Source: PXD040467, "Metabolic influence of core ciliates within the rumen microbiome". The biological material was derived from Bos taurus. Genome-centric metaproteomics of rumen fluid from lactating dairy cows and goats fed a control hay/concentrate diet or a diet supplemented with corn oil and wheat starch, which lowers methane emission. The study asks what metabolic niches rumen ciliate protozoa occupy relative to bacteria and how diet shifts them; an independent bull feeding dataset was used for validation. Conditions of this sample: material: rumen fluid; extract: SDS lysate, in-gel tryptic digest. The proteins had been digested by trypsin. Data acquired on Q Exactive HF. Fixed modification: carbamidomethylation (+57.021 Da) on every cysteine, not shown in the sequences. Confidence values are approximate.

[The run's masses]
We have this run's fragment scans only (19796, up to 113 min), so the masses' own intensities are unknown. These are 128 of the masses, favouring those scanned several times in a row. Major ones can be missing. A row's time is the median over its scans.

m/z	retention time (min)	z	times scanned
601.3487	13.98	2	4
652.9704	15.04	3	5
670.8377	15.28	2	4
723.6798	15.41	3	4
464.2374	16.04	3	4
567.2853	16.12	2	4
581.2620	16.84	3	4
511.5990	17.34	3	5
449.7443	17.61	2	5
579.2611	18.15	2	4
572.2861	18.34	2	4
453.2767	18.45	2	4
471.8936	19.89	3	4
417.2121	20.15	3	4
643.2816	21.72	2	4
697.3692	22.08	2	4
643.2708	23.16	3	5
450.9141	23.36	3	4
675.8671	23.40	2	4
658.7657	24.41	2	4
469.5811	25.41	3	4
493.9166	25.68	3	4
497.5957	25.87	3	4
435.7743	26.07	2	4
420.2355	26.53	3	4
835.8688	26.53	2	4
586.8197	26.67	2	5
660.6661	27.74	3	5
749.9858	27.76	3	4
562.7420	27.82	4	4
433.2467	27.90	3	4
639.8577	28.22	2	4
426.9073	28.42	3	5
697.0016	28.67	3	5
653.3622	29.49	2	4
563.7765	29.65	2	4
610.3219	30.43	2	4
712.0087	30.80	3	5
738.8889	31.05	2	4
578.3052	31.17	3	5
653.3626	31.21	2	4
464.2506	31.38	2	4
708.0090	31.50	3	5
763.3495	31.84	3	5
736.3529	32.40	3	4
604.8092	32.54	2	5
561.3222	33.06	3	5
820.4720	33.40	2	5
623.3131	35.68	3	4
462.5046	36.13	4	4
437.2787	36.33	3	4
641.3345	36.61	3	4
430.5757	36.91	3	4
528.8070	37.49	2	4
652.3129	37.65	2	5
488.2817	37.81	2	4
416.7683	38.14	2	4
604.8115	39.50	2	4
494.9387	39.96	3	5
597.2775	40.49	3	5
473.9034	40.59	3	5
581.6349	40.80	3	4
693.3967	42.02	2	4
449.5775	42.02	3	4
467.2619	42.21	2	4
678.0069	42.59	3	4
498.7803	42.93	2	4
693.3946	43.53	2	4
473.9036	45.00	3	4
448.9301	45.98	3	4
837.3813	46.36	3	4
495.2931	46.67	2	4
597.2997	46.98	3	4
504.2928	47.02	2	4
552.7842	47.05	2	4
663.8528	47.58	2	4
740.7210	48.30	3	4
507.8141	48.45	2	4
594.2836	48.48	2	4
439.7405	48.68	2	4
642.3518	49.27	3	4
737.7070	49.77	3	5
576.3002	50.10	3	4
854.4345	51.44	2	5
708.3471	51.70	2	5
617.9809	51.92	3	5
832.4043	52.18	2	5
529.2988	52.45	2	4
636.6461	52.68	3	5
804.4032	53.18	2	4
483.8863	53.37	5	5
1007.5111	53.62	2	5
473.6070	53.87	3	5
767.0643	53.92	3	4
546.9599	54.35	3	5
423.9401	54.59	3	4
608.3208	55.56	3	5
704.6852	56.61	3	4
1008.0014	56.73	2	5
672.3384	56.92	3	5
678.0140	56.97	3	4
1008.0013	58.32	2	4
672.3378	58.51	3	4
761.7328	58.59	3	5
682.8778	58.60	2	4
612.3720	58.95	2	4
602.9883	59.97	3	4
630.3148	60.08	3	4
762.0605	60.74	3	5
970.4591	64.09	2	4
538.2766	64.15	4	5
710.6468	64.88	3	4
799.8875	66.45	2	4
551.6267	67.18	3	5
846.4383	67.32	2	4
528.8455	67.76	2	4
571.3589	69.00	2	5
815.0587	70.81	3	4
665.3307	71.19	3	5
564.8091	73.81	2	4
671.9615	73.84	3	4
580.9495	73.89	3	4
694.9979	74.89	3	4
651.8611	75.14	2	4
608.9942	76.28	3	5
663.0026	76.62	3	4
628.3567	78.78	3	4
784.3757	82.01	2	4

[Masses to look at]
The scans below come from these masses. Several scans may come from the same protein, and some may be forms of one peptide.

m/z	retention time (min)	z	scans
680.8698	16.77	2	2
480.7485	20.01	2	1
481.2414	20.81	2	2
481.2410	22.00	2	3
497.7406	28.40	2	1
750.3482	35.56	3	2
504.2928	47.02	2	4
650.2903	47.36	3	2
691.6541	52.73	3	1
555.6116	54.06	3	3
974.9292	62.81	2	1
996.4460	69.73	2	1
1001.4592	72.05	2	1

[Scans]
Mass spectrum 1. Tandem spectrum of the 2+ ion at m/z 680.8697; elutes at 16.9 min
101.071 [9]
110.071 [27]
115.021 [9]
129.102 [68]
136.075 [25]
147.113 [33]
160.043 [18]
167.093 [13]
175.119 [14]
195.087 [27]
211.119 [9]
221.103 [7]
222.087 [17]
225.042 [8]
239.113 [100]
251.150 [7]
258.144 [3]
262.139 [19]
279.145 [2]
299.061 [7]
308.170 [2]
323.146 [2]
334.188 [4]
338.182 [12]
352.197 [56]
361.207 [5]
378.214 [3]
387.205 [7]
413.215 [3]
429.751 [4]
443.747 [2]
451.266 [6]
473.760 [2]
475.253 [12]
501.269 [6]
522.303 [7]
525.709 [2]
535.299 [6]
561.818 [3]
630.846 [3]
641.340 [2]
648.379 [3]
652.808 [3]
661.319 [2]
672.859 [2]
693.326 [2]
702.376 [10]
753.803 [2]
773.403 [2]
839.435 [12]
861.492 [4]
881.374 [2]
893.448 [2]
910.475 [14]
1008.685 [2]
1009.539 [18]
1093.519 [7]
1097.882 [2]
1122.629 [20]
Sequence: THLVAHNINVDK (prob. 0.99)
From: Odorant-binding protein (P07435)
Fragment assignments:
| m/z | ion |
|---|---|
| 110.071 | H immonium |
| 129.102 | y1-H2O |
| 147.113 | y1 |
| 211.119 | a2 |
| 221.103 | b2-H2O |
| 239.113 | b2 |
| 251.150 | internal HL |
| 262.139 | y2 |
| 308.170 | internal VAH |
| 323.146 | internal AHN |
| 334.188 | b3-H2O |
| 352.197 | b3 |
| 361.207 | y3 |
| 387.205 | b7^2 |
| 443.747 | b8^2 |
| 451.266 | b4 |
| 475.253 | y4 |
| 522.303 | b5 |
| 561.818 | y10^2 |
| 702.376 | y6 |
| 773.403 | b7 |
| 839.435 | y7 |
| 893.448 | y8-NH3 |
| 910.475 | y8 |
| 1009.539 | y9 |
| 1122.629 | y10 |

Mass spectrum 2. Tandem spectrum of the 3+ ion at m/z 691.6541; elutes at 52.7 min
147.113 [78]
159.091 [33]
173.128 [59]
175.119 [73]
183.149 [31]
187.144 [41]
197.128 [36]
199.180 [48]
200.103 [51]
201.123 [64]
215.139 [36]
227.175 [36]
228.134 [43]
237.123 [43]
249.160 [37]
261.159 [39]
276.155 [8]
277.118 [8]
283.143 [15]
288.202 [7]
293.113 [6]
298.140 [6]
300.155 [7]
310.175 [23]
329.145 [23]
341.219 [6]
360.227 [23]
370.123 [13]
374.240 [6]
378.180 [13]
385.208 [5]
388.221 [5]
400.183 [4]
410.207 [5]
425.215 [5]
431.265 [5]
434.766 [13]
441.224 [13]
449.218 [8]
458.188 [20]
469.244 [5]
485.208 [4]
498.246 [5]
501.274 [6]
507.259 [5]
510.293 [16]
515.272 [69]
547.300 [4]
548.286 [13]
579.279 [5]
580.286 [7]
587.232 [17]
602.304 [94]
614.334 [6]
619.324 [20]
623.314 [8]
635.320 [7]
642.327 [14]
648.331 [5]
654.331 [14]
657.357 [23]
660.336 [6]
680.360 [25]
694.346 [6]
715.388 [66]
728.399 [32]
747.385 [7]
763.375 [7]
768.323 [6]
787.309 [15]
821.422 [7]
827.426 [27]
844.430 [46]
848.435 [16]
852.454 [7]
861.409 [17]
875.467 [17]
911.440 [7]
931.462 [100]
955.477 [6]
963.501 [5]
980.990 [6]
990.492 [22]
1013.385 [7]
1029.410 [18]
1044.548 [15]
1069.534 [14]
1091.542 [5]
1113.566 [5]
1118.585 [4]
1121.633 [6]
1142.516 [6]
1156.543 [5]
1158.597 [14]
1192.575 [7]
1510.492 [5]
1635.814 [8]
Sequence: AQEEEAEQNLSELSGPWR (prob. 0.99)
From: Odorant-binding protein (P07435)
Fragment assignments:
| m/z | ion |
|---|---|
| 159.091 | W immonium |
| 175.119 | y1 |
| 200.103 | b2 |
| 329.145 | b3 |
| 441.224 | y3-NH3 |
| 458.188 | b4 |
| 498.246 | y4-NH3 |
| 515.272 | y4 |
| 587.232 | b5 |
| 602.304 | y5 |
| 635.320 | y11-NH3^2 |
| 715.388 | y6 |
| 787.309 | b7 |
| 844.430 | y7 |
| 931.462 | y8 |
| 1029.410 | b9 |
| 1044.548 | y9 |
| 1158.597 | y10 |

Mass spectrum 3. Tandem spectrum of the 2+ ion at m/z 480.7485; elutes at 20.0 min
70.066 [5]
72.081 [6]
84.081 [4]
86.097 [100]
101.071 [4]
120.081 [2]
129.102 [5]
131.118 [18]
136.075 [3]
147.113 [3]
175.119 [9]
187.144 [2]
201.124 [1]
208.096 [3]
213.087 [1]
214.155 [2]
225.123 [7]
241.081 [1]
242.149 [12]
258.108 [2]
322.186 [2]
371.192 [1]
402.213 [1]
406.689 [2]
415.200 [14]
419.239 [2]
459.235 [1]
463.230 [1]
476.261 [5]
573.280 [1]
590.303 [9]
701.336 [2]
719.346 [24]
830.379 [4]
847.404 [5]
Sequence: IQENGPFR (prob. 0.99)
From: Odorant-binding protein (P07435)
Fragment assignments:
| m/z | ion |
|---|---|
| 70.066 | P immonium |
| 86.097 | L/I immonium |
| 101.071 | Q immonium |
| 120.081 | F immonium |
| 175.119 | y1 |
| 214.155 | a2 |
| 225.123 | b2-NH3 |
| 242.149 | b2 |
| 258.108 | internal QE |
| 322.186 | y2 |
| 371.192 | b3 |
| 402.213 | y3-NH3 |
| 415.200 | y7-H2O^2 |
| 419.239 | y3 |
| 459.235 | y4-NH3 |
| 476.261 | y4 |
| 573.280 | y5-NH3 |
| 590.303 | y5 |
| 701.336 | y6-H2O |
| 719.346 | y6 |
| 830.379 | y7-NH3 |
| 847.404 | y7 |

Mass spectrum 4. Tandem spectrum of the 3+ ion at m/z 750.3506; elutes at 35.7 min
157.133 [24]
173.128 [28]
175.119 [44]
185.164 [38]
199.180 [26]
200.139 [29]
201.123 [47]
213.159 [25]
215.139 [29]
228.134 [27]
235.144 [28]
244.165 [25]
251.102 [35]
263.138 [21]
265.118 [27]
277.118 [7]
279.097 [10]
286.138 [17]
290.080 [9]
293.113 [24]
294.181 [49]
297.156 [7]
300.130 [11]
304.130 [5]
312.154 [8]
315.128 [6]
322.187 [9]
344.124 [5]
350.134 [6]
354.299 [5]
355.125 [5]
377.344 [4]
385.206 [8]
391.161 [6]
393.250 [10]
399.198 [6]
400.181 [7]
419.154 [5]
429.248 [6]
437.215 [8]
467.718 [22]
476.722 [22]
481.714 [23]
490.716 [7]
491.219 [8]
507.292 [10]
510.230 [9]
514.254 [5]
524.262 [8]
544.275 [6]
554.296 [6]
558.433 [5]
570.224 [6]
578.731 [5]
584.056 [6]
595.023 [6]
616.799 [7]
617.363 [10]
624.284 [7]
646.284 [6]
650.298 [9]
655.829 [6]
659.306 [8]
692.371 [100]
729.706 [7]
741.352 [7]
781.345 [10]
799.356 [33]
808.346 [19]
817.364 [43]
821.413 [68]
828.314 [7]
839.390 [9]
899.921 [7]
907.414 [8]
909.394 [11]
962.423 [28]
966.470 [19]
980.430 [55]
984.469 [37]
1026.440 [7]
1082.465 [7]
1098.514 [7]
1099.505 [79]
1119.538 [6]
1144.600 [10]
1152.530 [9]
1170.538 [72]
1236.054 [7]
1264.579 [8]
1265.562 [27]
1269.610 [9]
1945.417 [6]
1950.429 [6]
Sequence: ATKQDDGTYVADYEGQNVFK (prob. 0.99)
From: Odorant-binding protein (P07435)
Fragment assignments:
| m/z | ion |
|---|---|
| 235.144 | internal YV-CO |
| 251.102 | internal DY-CO |
| 263.138 | internal YV |
| 265.118 | internal TY |
| 279.097 | internal DY |
| 286.138 | internal VAD |
| 293.113 | internal YE |
| 294.181 | y2 |
| 300.130 | internal GQN |
| 315.128 | internal EGQ |
| 350.134 | internal ADY |
| 393.250 | y3 |
| 399.198 | internal GQNV |
| 400.181 | b8-H2O^2 |
| 429.248 | b4 |
| 481.714 | b9-H2O^2 |
| 490.716 | b9^2 |
| 491.219 | b9^2 13C |
| 507.292 | y4 |
| 544.275 | b5 |
| 624.284 | b12-H2O^2 |
| 659.306 | b6 |
| 692.371 | y6 |
| 799.356 | b8-H2O |
| 817.364 | b8 |
| 821.413 | y7 |
| 962.423 | b9-H2O |
| 966.470 | y8-H2O |
| 980.430 | b9 |
| 984.469 | y8 |
| 1082.465 | y9-NH3 |
| 1099.505 | y9 |
| 1152.530 | y10-H2O |
| 1170.538 | y10 |
| 1265.562 | b12 |
| 1269.610 | y11 |

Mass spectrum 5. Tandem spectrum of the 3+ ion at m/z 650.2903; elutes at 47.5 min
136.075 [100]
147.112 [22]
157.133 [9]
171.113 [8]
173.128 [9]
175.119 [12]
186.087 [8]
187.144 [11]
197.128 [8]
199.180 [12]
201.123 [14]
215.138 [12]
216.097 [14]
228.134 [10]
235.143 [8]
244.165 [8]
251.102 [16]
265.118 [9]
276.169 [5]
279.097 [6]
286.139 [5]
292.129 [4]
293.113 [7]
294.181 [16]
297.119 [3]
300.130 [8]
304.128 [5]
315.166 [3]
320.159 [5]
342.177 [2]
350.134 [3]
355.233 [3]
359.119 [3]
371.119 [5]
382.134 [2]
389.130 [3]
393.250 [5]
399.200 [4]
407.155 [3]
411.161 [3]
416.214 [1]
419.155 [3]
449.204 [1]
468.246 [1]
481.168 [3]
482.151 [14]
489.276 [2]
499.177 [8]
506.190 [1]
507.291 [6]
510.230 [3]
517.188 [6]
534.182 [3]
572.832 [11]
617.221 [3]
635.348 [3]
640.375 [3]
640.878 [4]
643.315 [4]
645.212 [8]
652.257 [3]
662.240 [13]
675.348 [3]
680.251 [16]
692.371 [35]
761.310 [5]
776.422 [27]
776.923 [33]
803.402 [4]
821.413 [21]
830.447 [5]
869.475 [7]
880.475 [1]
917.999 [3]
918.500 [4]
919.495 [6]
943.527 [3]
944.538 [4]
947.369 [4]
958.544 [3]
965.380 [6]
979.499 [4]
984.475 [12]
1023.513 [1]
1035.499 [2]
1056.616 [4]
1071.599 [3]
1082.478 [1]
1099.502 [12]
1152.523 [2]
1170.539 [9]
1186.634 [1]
Relative to scan 4, the neutral mass is about 300.18 Da lighter. Shared peaks include scan 4's y2, y3, y4, y6, y7, y8, y9 and y10. Shifted by that mass: that scan's b6 to 359.119 (b3 here), b8 to 517.188 (b5 here), b9 to 680.251 (b6 here), b12 to 965.380 (b9 here).
Sequence: QDDGTYVADYEGQNVFK (prob. 0.99)
From: Odorant-binding protein (P07435)
Fragment assignments:
| m/z | ion |
|---|---|
| 136.075 | Y immonium |
| 147.112 | y1 |
| 171.113 | internal VA |
| 186.087 | internal GQ |
| 197.128 | y3^2 |
| 216.097 | a2 |
| 251.102 | internal DY-CO |
| 265.118 | internal TY |
| 276.169 | y2-H2O |
| 279.097 | internal DY |
| 286.139 | internal VAD |
| 293.113 | internal YE |
| 294.181 | y2 |
| 300.130 | internal GQN |
| 342.177 | internal QNV |
| 350.134 | internal ADY |
| 359.119 | b3 |
| 389.130 | internal DDGT |
| 393.250 | y3 |
| 399.200 | internal GQNV |
| 449.204 | internal YVAD |
| 499.177 | b5-H2O |
| 507.291 | y4 |
| 517.188 | b5 |
| 635.348 | y5 |
| 652.257 | a6 |
| 662.240 | b6-H2O |
| 675.348 | y6-NH3 |
| 680.251 | b6 |
| 692.371 | y6 |
| 761.310 | b7-H2O |
| 803.402 | y7-H2O |
| 821.413 | y7 |
| 947.369 | b9-H2O |
| 965.380 | b9 |
| 984.475 | y8 |
| 1082.478 | y9-NH3 |
| 1099.502 | y9 |
| 1152.523 | y10-H2O |
| 1170.539 | y10 |

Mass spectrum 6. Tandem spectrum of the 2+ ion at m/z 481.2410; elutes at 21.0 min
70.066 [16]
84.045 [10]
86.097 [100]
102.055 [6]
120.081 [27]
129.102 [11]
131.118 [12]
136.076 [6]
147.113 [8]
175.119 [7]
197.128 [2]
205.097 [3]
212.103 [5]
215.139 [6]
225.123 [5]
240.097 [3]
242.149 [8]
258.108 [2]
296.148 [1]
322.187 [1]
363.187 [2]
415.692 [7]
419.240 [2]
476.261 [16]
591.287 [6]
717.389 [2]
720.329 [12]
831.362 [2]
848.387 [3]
Against scan 3, this peptide measures about 0.99 Da heavier. The peaks in common include that scan's b2, y1, y2, y3 and y4. Shifted by that mass: that scan's y5 to 591.287, y6 to 720.329, y7 to 848.387.
Sequence: IQEN(+0.98)GPFR (prob. 0.99)
From: Odorant-binding protein (P07435)
Fragment assignments:
| m/z | ion |
|---|---|
| 70.066 | P immonium |
| 84.045 | E-H2O immonium |
| 86.097 | L/I immonium |
| 102.055 | E immonium |
| 120.081 | F immonium |
| 175.119 | y1 |
| 225.123 | b2-NH3 |
| 240.097 | internal QE-H2O |
| 242.149 | b2 |
| 258.108 | internal QE |
| 296.148 | y5^2 |
| 322.187 | y2 |
| 415.692 | y7-H2O^2 |
| 419.240 | y3 |
| 476.261 | y4 |
| 591.287 | y5 |
| 720.329 | y6 |
| 831.362 | y7-NH3 |
| 848.387 | y7 |

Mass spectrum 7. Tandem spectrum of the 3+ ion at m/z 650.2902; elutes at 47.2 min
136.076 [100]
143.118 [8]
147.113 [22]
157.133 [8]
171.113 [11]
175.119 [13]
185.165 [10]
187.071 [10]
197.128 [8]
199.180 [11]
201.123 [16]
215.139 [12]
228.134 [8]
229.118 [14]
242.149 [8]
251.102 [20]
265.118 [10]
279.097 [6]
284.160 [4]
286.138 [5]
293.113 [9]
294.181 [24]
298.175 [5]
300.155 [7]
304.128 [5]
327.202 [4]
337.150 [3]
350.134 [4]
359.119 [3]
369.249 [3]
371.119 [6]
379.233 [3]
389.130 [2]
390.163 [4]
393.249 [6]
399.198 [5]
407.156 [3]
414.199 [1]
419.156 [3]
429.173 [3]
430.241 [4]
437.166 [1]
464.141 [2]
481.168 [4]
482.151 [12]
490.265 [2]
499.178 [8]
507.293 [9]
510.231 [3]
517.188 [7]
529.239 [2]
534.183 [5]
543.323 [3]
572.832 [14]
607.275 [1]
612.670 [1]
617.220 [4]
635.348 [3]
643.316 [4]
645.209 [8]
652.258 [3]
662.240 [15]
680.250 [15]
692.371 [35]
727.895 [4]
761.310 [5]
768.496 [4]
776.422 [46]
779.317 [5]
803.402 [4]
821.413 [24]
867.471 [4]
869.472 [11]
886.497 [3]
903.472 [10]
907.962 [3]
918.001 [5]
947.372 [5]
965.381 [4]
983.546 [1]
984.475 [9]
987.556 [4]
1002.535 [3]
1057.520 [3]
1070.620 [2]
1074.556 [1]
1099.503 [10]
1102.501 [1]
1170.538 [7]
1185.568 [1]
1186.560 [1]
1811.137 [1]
Same precursor as scan 5 and at about the same time. Recurring here: that scan's y3^2, y4, y5, y6, y7, y8, y9 and y10.
Sequence: QDDGTYVADYEGQNVFK (prob. 0.99)
From: Odorant-binding protein (P07435)
Fragment assignments:
| m/z | ion |
|---|---|
| 136.076 | Y immonium |
| 143.118 | internal VA-CO |
| 147.113 | y1 |
| 171.113 | internal VA |
| 187.071 | internal AD |
| 197.128 | y3^2 |
| 251.102 | internal DY-CO |
| 265.118 | internal TY |
| 279.097 | internal DY |
| 286.138 | internal VAD |
| 293.113 | internal YE |
| 294.181 | y2 |
| 350.134 | internal ADY |
| 359.119 | b3 |
| 389.130 | internal DDGT |
| 393.249 | y3 |
| 399.198 | internal GQNV |
| 429.173 | internal EGQN |
| 437.166 | internal DGTY |
| 490.265 | y4-NH3 |
| 499.178 | b5-H2O |
| 507.293 | y4 |
| 517.188 | b5 |
| 635.348 | y5 |
| 652.258 | a6 |
| 662.240 | b6-H2O |
| 680.250 | b6 |
| 692.371 | y6 |
| 761.310 | b7-H2O |
| 779.317 | b7 |
| 803.402 | y7-H2O |
| 821.413 | y7 |
| 947.372 | b9-H2O |
| 965.381 | b9 |
| 984.475 | y8 |
| 1099.503 | y9 |
| 1170.538 | y10 |

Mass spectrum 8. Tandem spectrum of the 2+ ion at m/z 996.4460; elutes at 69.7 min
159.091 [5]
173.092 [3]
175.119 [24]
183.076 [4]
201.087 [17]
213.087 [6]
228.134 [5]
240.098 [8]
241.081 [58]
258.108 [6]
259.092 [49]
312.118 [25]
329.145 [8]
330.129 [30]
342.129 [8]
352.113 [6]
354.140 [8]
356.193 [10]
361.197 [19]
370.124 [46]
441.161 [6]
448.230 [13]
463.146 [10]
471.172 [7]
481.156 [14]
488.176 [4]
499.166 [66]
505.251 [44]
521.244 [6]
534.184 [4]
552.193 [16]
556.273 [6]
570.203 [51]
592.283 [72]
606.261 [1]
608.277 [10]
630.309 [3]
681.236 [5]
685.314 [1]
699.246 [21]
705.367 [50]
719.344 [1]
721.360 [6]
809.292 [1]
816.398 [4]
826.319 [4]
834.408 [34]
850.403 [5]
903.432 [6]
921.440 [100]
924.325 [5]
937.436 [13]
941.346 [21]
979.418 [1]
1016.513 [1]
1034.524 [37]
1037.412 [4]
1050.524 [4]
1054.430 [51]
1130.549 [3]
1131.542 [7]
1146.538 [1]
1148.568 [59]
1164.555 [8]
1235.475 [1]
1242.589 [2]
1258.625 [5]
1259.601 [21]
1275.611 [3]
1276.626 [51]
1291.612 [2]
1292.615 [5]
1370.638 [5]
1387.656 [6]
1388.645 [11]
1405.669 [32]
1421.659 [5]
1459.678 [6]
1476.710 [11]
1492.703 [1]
Sequence: QEEEAEQNLSELSGSWR (prob. 0.99)
From: a variant or close relative of Odorant-binding protein (P07435)
Fragment assignments:
| m/z | ion |
|---|---|
| 159.091 | W immonium |
| 173.092 | internal EA-CO |
| 175.119 | y1 |
| 183.076 | internal EA-H2O |
| 201.087 | internal EA |
| 228.134 | internal NL |
| 240.098 | b2-H2O |
| 241.081 | b2-NH3 |
| 258.108 | b2 |
| 259.092 | internal EE |
| 312.118 | internal EEA-H2O |
| 329.145 | internal AEQ |
| 330.129 | internal EEA |
| 356.193 | internal QNL |
| 361.197 | y2 |
| 370.124 | b3-NH3 |
| 448.230 | y3 |
| 499.166 | b4-NH3 |
| 505.251 | y4 |
| 570.203 | b5-NH3 |
| 592.283 | y5 |
| 630.309 | y11-NH3^2 |
| 699.246 | b6-NH3 |
| 705.367 | y6 |
| 816.398 | y7-H2O |
| 826.319 | b7-H2O |
| 834.408 | y7 |
| 903.432 | y8-H2O |
| 921.440 | y8 |
| 941.346 | b8-NH3 |
| 1016.513 | y9-H2O |
| 1034.524 | y9 |
| 1054.430 | b9-NH3 |
| 1130.549 | y10-H2O |
| 1131.542 | y10-NH3 |
| 1148.568 | y10 |
| 1258.625 | y11-H2O |
| 1259.601 | y11-NH3 |
| 1276.626 | y11 |
| 1387.656 | y12-H2O |
| 1388.645 | y12-NH3 |
| 1405.669 | y12 |
| 1459.678 | y13-NH3 |
| 1476.710 | y13 |

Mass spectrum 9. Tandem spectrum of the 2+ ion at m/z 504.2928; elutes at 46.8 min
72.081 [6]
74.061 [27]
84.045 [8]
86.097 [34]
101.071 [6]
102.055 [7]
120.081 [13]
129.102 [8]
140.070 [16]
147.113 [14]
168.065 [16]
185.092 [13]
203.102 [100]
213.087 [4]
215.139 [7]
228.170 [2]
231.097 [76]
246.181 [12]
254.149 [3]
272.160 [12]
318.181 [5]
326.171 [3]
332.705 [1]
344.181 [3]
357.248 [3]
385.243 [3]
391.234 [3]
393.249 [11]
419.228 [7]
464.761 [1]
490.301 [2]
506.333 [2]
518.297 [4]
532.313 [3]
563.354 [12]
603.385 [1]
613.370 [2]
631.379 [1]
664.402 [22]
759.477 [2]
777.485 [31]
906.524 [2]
Sequence: TELTGLFVK (prob. 0.99)
From: a variant or close relative of Odorant-binding protein (P07435)
Fragment assignments:
| m/z | ion |
|---|---|
| 72.081 | V immonium |
| 74.061 | a1 |
| 84.045 | E-H2O immonium |
| 86.097 | L/I immonium |
| 102.055 | E immonium |
| 120.081 | F immonium |
| 129.102 | y1-H2O |
| 147.113 | y1 |
| 203.102 | a2 |
| 213.087 | b2-H2O |
| 215.139 | internal LT |
| 228.170 | y2-H2O |
| 231.097 | b2 |
| 246.181 | y2 |
| 254.149 | internal LTG-H2O |
| 272.160 | internal LTG |
| 318.181 | internal GLF |
| 326.171 | b3-H2O |
| 332.705 | y6^2 |
| 344.181 | b3 |
| 385.243 | internal LTGL |
| 393.249 | y3 |
| 419.228 | internal TGLF |
| 506.333 | y4 |
| 563.354 | y5 |
| 664.402 | y6 |
| 759.477 | y7-H2O |
| 777.485 | y7 |
| 906.524 | y8 |

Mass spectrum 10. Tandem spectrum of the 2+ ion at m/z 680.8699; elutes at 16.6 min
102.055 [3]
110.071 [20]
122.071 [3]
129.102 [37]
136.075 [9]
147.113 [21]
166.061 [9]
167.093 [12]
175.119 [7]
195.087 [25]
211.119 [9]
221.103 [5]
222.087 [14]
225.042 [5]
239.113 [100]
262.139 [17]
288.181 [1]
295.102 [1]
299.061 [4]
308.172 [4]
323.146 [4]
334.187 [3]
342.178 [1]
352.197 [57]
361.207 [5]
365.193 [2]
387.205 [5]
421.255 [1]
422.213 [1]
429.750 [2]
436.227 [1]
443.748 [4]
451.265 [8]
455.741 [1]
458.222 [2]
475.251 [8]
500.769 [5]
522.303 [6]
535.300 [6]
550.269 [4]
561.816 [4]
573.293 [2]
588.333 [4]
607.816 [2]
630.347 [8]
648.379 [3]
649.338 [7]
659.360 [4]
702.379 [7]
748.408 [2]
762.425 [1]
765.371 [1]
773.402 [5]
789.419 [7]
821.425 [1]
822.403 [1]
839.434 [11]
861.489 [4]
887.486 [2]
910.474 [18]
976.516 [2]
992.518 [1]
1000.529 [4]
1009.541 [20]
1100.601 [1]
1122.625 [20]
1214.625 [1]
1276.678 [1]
The same precursor as scan 1 and at about the same time. The peaks in common include scan 1's y3, y4, y6, y7, y8, y9, y10 and y10^2.
Sequence: THLVAHNINVDK (prob. 0.99)
From: Odorant-binding protein (P07435)
Fragment assignments:
| m/z | ion |
|---|---|
| 110.071 | H immonium |
| 129.102 | y1-H2O |
| 147.113 | y1 |
| 211.119 | a2 |
| 221.103 | b2-H2O |
| 239.113 | b2 |
| 262.139 | y2 |
| 308.172 | internal VAH |
| 323.146 | internal AHN |
| 334.187 | b3-H2O |
| 342.178 | internal NIN |
| 352.197 | b3 |
| 361.207 | y3 |
| 365.193 | internal HNI |
| 387.205 | b7^2 |
| 421.255 | internal HLVA |
| 422.213 | internal VAHN |
| 436.227 | internal AHNI |
| 443.748 | b8^2 |
| 451.265 | b4 |
| 455.741 | y8^2 |
| 458.222 | y4-NH3 |
| 475.251 | y4 |
| 500.769 | b9^2 |
| 522.303 | b5 |
| 561.816 | y10^2 |
| 588.333 | y5 |
| 607.816 | b11^2 |
| 630.347 | y11^2 |
| 659.360 | b6 |
| 702.379 | y6 |
| 773.402 | b7 |
| 821.425 | y7-H2O |
| 822.403 | y7-NH3 |
| 839.434 | y7 |
| 910.474 | y8 |
| 992.518 | y9-NH3 |
| 1000.529 | b9 |
| 1009.541 | y9 |
| 1122.625 | y10 |
| 1214.625 | b11 |

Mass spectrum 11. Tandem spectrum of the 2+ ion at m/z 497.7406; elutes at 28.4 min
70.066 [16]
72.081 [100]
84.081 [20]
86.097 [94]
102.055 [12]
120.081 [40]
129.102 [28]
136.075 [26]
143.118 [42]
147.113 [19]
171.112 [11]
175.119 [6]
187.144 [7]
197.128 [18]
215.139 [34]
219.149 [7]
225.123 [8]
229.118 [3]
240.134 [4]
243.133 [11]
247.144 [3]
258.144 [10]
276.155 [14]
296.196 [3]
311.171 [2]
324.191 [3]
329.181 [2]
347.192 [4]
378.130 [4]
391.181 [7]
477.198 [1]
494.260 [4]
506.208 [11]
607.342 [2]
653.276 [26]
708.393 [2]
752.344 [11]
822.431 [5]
Sequence: ELVFDDEK (prob. 0.95)
From: Odorant-binding protein (P07435)
Fragment assignments:
| m/z | ion |
|---|---|
| 72.081 | V immonium |
| 84.081 | K-NH3 immonium |
| 86.097 | L/I immonium |
| 102.055 | a1 |
| 120.081 | F immonium |
| 129.102 | y1-H2O |
| 147.113 | y1 |
| 215.139 | a2 |
| 219.149 | internal VF-CO |
| 225.123 | b2-H2O |
| 243.133 | b2 |
| 247.144 | internal VF |
| 258.144 | y2-H2O |
| 276.155 | y2 |
| 324.191 | b3-H2O |
| 378.130 | internal FDD |
| 391.181 | y3 |
| 477.198 | internal VFDD |
| 506.208 | y4 |
| 653.276 | y5 |
| 752.344 | y6 |

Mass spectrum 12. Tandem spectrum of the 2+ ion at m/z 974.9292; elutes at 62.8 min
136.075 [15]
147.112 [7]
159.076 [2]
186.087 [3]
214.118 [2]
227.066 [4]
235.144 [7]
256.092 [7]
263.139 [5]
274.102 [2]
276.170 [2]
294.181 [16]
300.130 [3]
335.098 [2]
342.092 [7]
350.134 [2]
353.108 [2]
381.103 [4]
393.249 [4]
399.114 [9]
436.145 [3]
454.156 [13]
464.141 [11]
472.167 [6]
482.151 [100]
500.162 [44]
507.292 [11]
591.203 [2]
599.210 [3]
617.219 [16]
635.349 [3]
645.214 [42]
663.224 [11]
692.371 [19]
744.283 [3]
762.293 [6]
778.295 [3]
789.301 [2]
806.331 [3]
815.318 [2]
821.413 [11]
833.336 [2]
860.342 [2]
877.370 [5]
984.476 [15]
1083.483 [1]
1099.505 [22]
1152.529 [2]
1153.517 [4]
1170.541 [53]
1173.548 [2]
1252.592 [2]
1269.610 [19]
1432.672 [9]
Same neutral mass as scan 7, at another charge, but 16 min later. Shared peaks include that scan's y3, y4, y5, y6, y7, y8, y9 and y10.
Sequence: QDDGTYVADYEGQNVFK (prob. 0.99)
From: Odorant-binding protein (P07435)
Fragment assignments:
| m/z | ion |
|---|---|
| 136.075 | Y immonium |
| 147.112 | y1 |
| 159.076 | internal GT |
| 186.087 | internal GQ |
| 214.118 | internal NV |
| 227.066 | b2-NH3 |
| 235.144 | internal YV-CO |
| 256.092 | internal DGT-H2O |
| 263.139 | internal YV |
| 274.102 | internal DGT |
| 276.170 | y2-H2O |
| 294.181 | y2 |
| 300.130 | internal GQN |
| 342.092 | b3-NH3 |
| 350.134 | internal ADY |
| 393.249 | y3 |
| 399.114 | b4-NH3 |
| 500.162 | b5-NH3 |
| 507.292 | y4 |
| 635.349 | y5 |
| 663.224 | b6-NH3 |
| 692.371 | y6 |
| 762.293 | b7-NH3 |
| 821.413 | y7 |
| 833.336 | b8-NH3 |
| 984.476 | y8 |
| 1099.505 | y9 |
| 1152.529 | y10-H2O |
| 1153.517 | y10-NH3 |
| 1170.541 | y10 |
| 1252.592 | y11-NH3 |
| 1269.610 | y11 |
| 1432.672 | y12 |

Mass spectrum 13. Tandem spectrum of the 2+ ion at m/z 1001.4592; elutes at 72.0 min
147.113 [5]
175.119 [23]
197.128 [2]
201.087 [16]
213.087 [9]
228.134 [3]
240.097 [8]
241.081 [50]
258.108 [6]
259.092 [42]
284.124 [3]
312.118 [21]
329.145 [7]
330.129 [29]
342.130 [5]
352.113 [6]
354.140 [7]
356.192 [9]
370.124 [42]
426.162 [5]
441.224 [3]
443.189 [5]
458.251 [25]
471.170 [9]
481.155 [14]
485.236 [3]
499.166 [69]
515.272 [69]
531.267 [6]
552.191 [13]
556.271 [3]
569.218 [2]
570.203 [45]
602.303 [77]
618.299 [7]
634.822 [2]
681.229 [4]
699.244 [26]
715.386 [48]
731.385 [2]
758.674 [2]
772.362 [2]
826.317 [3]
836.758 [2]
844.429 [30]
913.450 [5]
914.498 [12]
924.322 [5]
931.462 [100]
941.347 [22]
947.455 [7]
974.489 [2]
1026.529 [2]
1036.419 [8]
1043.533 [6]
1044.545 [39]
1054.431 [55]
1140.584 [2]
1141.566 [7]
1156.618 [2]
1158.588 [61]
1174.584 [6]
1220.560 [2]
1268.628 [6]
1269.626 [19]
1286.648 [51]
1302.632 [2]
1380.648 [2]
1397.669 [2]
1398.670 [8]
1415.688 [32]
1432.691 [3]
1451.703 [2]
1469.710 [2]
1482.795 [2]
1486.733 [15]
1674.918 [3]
Compared with scan 2, the neutral mass is about 71.04 Da lighter. Shared peaks include that scan's y1, y4, y5, y6, y7, y8, y9 and y10. Moved by the same mass: scan 2's b3 to 258.108 (b2 here).
Sequence: QEEEAEQNLSELSGPWR (prob. 0.99)
From: Odorant-binding protein (P07435)
Fragment assignments:
| m/z | ion |
|---|---|
| 175.119 | y1 |
| 201.087 | internal EA |
| 228.134 | internal NL |
| 240.097 | b2-H2O |
| 241.081 | b2-NH3 |
| 258.108 | b2 |
| 259.092 | internal EE |
| 312.118 | internal EEA-H2O |
| 329.145 | internal AEQ |
| 330.129 | internal EEA |
| 356.192 | internal QNL |
| 370.124 | b3-NH3 |
| 441.224 | y3-NH3 |
| 443.189 | internal AEQN |
| 458.251 | y3 |
| 485.236 | internal EQNL |
| 499.166 | b4-NH3 |
| 515.272 | y4 |
| 569.218 | b5-H2O |
| 570.203 | b5-NH3 |
| 602.303 | y5 |
| 634.822 | y11-H2O^2 |
| 699.244 | b6-NH3 |
| 715.386 | y6 |
| 826.317 | b7-H2O |
| 844.429 | y7 |
| 913.450 | y8-H2O |
| 931.462 | y8 |
| 941.347 | b8-NH3 |
| 1026.529 | y9-H2O |
| 1044.545 | y9 |
| 1054.431 | b9-NH3 |
| 1140.584 | y10-H2O |
| 1141.566 | y10-NH3 |
| 1158.588 | y10 |
| 1268.628 | y11-H2O |
| 1269.626 | y11-NH3 |
| 1286.648 | y11 |
| 1397.669 | y12-H2O |
| 1398.670 | y12-NH3 |
| 1415.688 | y12 |
| 1469.710 | y13-NH3 |
| 1486.733 | y13 |

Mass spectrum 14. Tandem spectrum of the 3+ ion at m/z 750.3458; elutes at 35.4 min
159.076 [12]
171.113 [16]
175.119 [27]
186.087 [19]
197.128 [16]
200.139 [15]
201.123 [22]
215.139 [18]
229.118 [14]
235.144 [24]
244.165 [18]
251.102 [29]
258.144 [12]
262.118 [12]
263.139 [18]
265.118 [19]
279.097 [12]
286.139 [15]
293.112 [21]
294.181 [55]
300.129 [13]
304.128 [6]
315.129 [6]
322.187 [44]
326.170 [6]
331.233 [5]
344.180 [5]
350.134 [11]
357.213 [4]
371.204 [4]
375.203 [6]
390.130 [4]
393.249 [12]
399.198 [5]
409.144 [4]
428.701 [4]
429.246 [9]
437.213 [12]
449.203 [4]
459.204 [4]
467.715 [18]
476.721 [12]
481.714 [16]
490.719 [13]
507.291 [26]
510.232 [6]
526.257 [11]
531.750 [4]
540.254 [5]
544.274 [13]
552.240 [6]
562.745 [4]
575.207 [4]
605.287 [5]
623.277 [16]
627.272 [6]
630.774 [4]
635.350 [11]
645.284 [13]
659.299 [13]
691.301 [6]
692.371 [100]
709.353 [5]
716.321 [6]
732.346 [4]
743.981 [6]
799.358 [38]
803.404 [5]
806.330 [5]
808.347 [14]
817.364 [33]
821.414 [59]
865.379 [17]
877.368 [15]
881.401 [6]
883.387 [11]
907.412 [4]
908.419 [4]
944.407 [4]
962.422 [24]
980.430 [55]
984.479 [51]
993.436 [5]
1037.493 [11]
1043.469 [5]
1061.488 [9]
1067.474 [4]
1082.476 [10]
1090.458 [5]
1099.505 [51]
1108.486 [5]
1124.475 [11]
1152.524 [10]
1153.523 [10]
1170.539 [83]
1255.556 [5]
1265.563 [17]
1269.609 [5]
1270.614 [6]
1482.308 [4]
The same precursor as scan 4 and at about the same time. Shared peaks include scan 4's y3, y4, y6, y7, y8, y9, y10 and y11.
Sequence: ATKQDDGTYVADYEGQNVFK (prob. 0.90)
From: Odorant-binding protein (P07435)
Fragment assignments:
| m/z | ion |
|---|---|
| 159.076 | internal GT |
| 171.113 | internal VA |
| 197.128 | y3^2 |
| 235.144 | internal YV-CO |
| 251.102 | internal DY-CO |
| 263.139 | internal YV |
| 265.118 | internal TY |
| 279.097 | internal DY |
| 286.139 | internal VAD |
| 293.112 | internal YE |
| 294.181 | y2 |
| 300.129 | internal GQN |
| 315.129 | internal EGQ |
| 350.134 | internal ADY |
| 393.249 | y3 |
| 399.198 | internal GQNV |
| 429.246 | b4 |
| 449.203 | internal YVAD |
| 481.714 | b9-H2O^2 |
| 490.719 | b9^2 |
| 507.291 | y4 |
| 526.257 | b5-H2O |
| 540.254 | b10^2 |
| 544.274 | b5 |
| 635.350 | y5 |
| 659.299 | b6 |
| 692.371 | y6 |
| 716.321 | b7 |
| 799.358 | b8-H2O |
| 803.404 | y7-H2O |
| 817.364 | b8 |
| 821.414 | y7 |
| 962.422 | b9-H2O |
| 980.430 | b9 |
| 984.479 | y8 |
| 1061.488 | b10-H2O |
| 1082.476 | y9-NH3 |
| 1099.505 | y9 |
| 1152.524 | y10-H2O |
| 1153.523 | y10-NH3 |
| 1170.539 | y10 |
| 1265.563 | b12 |
| 1269.609 | y11 |
| 1270.614 | y11 13C |
Further peaks fit a co-eluting peptide: GQM(+15.99)CGLCGNFNQNQADDFR, 3+, precursor 749.97. Ions: y1 175.119, b2 186.087, y2 322.187, y3 437.213, y4 552.240, y5 623.277, y7 865.379, y8 993.436

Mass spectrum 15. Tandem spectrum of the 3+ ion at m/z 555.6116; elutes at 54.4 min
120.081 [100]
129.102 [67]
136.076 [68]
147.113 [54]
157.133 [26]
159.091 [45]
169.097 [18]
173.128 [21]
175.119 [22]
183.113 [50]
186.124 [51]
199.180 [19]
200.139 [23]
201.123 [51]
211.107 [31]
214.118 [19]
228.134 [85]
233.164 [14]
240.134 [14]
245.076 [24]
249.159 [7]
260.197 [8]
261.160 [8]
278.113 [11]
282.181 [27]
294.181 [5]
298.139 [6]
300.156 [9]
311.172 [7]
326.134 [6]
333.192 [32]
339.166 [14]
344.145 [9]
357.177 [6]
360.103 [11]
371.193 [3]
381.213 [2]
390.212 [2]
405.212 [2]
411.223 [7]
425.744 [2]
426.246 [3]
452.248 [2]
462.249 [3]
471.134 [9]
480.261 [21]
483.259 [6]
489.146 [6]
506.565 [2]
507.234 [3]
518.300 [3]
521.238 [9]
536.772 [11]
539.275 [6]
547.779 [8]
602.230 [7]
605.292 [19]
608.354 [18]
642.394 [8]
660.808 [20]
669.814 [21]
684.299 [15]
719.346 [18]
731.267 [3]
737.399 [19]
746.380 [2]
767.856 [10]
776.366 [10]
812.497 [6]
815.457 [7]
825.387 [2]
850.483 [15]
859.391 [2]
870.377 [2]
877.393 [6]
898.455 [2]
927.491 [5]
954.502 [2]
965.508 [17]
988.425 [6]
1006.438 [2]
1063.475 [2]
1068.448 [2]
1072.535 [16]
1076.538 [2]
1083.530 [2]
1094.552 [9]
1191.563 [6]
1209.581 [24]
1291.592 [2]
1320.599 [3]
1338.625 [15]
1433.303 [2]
Sequence: LNVEDEDLEKFWK (prob. 0.99)
From: Odorant-binding protein (P07435)
Fragment assignments:
| m/z | ion |
|---|---|
| 120.081 | F immonium |
| 129.102 | y1-H2O |
| 147.113 | y1 |
| 159.091 | W immonium |
| 186.124 | internal NV-CO |
| 200.139 | a2 |
| 211.107 | b2-NH3 |
| 214.118 | internal NV |
| 228.134 | b2 |
| 245.076 | internal ED |
| 326.134 | internal VED-H2O |
| 333.192 | y2 |
| 344.145 | internal VED |
| 360.103 | internal DED |
| 405.212 | internal EKF |
| 425.744 | y6^2 |
| 462.249 | y3-H2O |
| 480.261 | y3 |
| 483.259 | y7^2 |
| 489.146 | internal EDED |
| 518.300 | internal LEKF |
| 547.779 | y8^2 |
| 605.292 | y9^2 |
| 608.354 | y4 |
| 660.808 | y10-H2O^2 |
| 669.814 | y10^2 |
| 719.346 | y11^2 |
| 737.399 | y5 |
| 767.856 | y12-NH3^2 |
| 776.366 | y12^2 |
| 850.483 | y6 |
| 965.508 | y7 |
| 1076.538 | y8-H2O |
| 1094.552 | y8 |
| 1191.563 | y9-H2O |
| 1209.581 | y9 |
| 1320.599 | y10-H2O |
| 1338.625 | y10 |

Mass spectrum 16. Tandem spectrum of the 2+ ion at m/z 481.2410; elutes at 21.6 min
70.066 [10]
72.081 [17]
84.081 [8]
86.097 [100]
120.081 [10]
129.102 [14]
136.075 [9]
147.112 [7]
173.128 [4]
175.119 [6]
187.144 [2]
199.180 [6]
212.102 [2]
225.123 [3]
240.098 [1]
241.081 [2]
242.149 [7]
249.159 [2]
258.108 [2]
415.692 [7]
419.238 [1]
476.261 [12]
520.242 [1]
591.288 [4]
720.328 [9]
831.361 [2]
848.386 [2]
Same precursor as scan 6. Shared peaks include scan 6's b2, y1, y3, y4, y5, y6 and y7.
Sequence: IQEN(+0.98)GPFR (prob. 0.99)
From: Odorant-binding protein (P07435)
Fragment assignments:
| m/z | ion |
|---|---|
| 70.066 | P immonium |
| 86.097 | L/I immonium |
| 120.081 | F immonium |
| 175.119 | y1 |
| 225.123 | b2-NH3 |
| 240.098 | internal QE-H2O |
| 242.149 | b2 |
| 258.108 | internal QE |
| 415.692 | y7-H2O^2 |
| 419.238 | y3 |
| 476.261 | y4 |
| 591.288 | y5 |
| 720.328 | y6 |
| 831.361 | y7-NH3 |
| 848.386 | y7 |

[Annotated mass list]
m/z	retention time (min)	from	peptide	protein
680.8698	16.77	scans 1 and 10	THLVAHNINVDK	Odorant-binding protein (P07435)
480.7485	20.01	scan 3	IQENGPFR	Odorant-binding protein (P07435)
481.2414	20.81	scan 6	IQEN(+0.98)GPFR	Odorant-binding protein (P07435)
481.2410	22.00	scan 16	IQEN(+0.98)GPFR	Odorant-binding protein (P07435)
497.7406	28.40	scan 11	ELVFDDEK	Odorant-binding protein (P07435)
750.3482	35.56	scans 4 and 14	ATKQDDGTYVADYEGQNVFK	Odorant-binding protein (P07435)
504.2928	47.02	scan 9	TELTGLFVK	a variant or close relative of Odorant-binding protein (P07435)
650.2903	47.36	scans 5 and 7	QDDGTYVADYEGQNVFK	Odorant-binding protein (P07435)
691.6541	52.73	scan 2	AQEEEAEQNLSELSGPWR	Odorant-binding protein (P07435)
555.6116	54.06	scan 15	LNVEDEDLEKFWK	Odorant-binding protein (P07435)
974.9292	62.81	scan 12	QDDGTYVADYEGQNVFK	Odorant-binding protein (P07435)
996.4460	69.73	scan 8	QEEEAEQNLSELSGSWR	a variant or close relative of Odorant-binding protein (P07435)
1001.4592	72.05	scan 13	QEEEAEQNLSELSGPWR	Odorant-binding protein (P07435)

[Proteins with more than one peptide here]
- Scans 1, 2, 3, 4, 5, 6, 7, 8, 9, 10, 11, 12, 13, 14, 15 and 16: 10 peptides of Odorant-binding protein (P07435) or of its close relatives.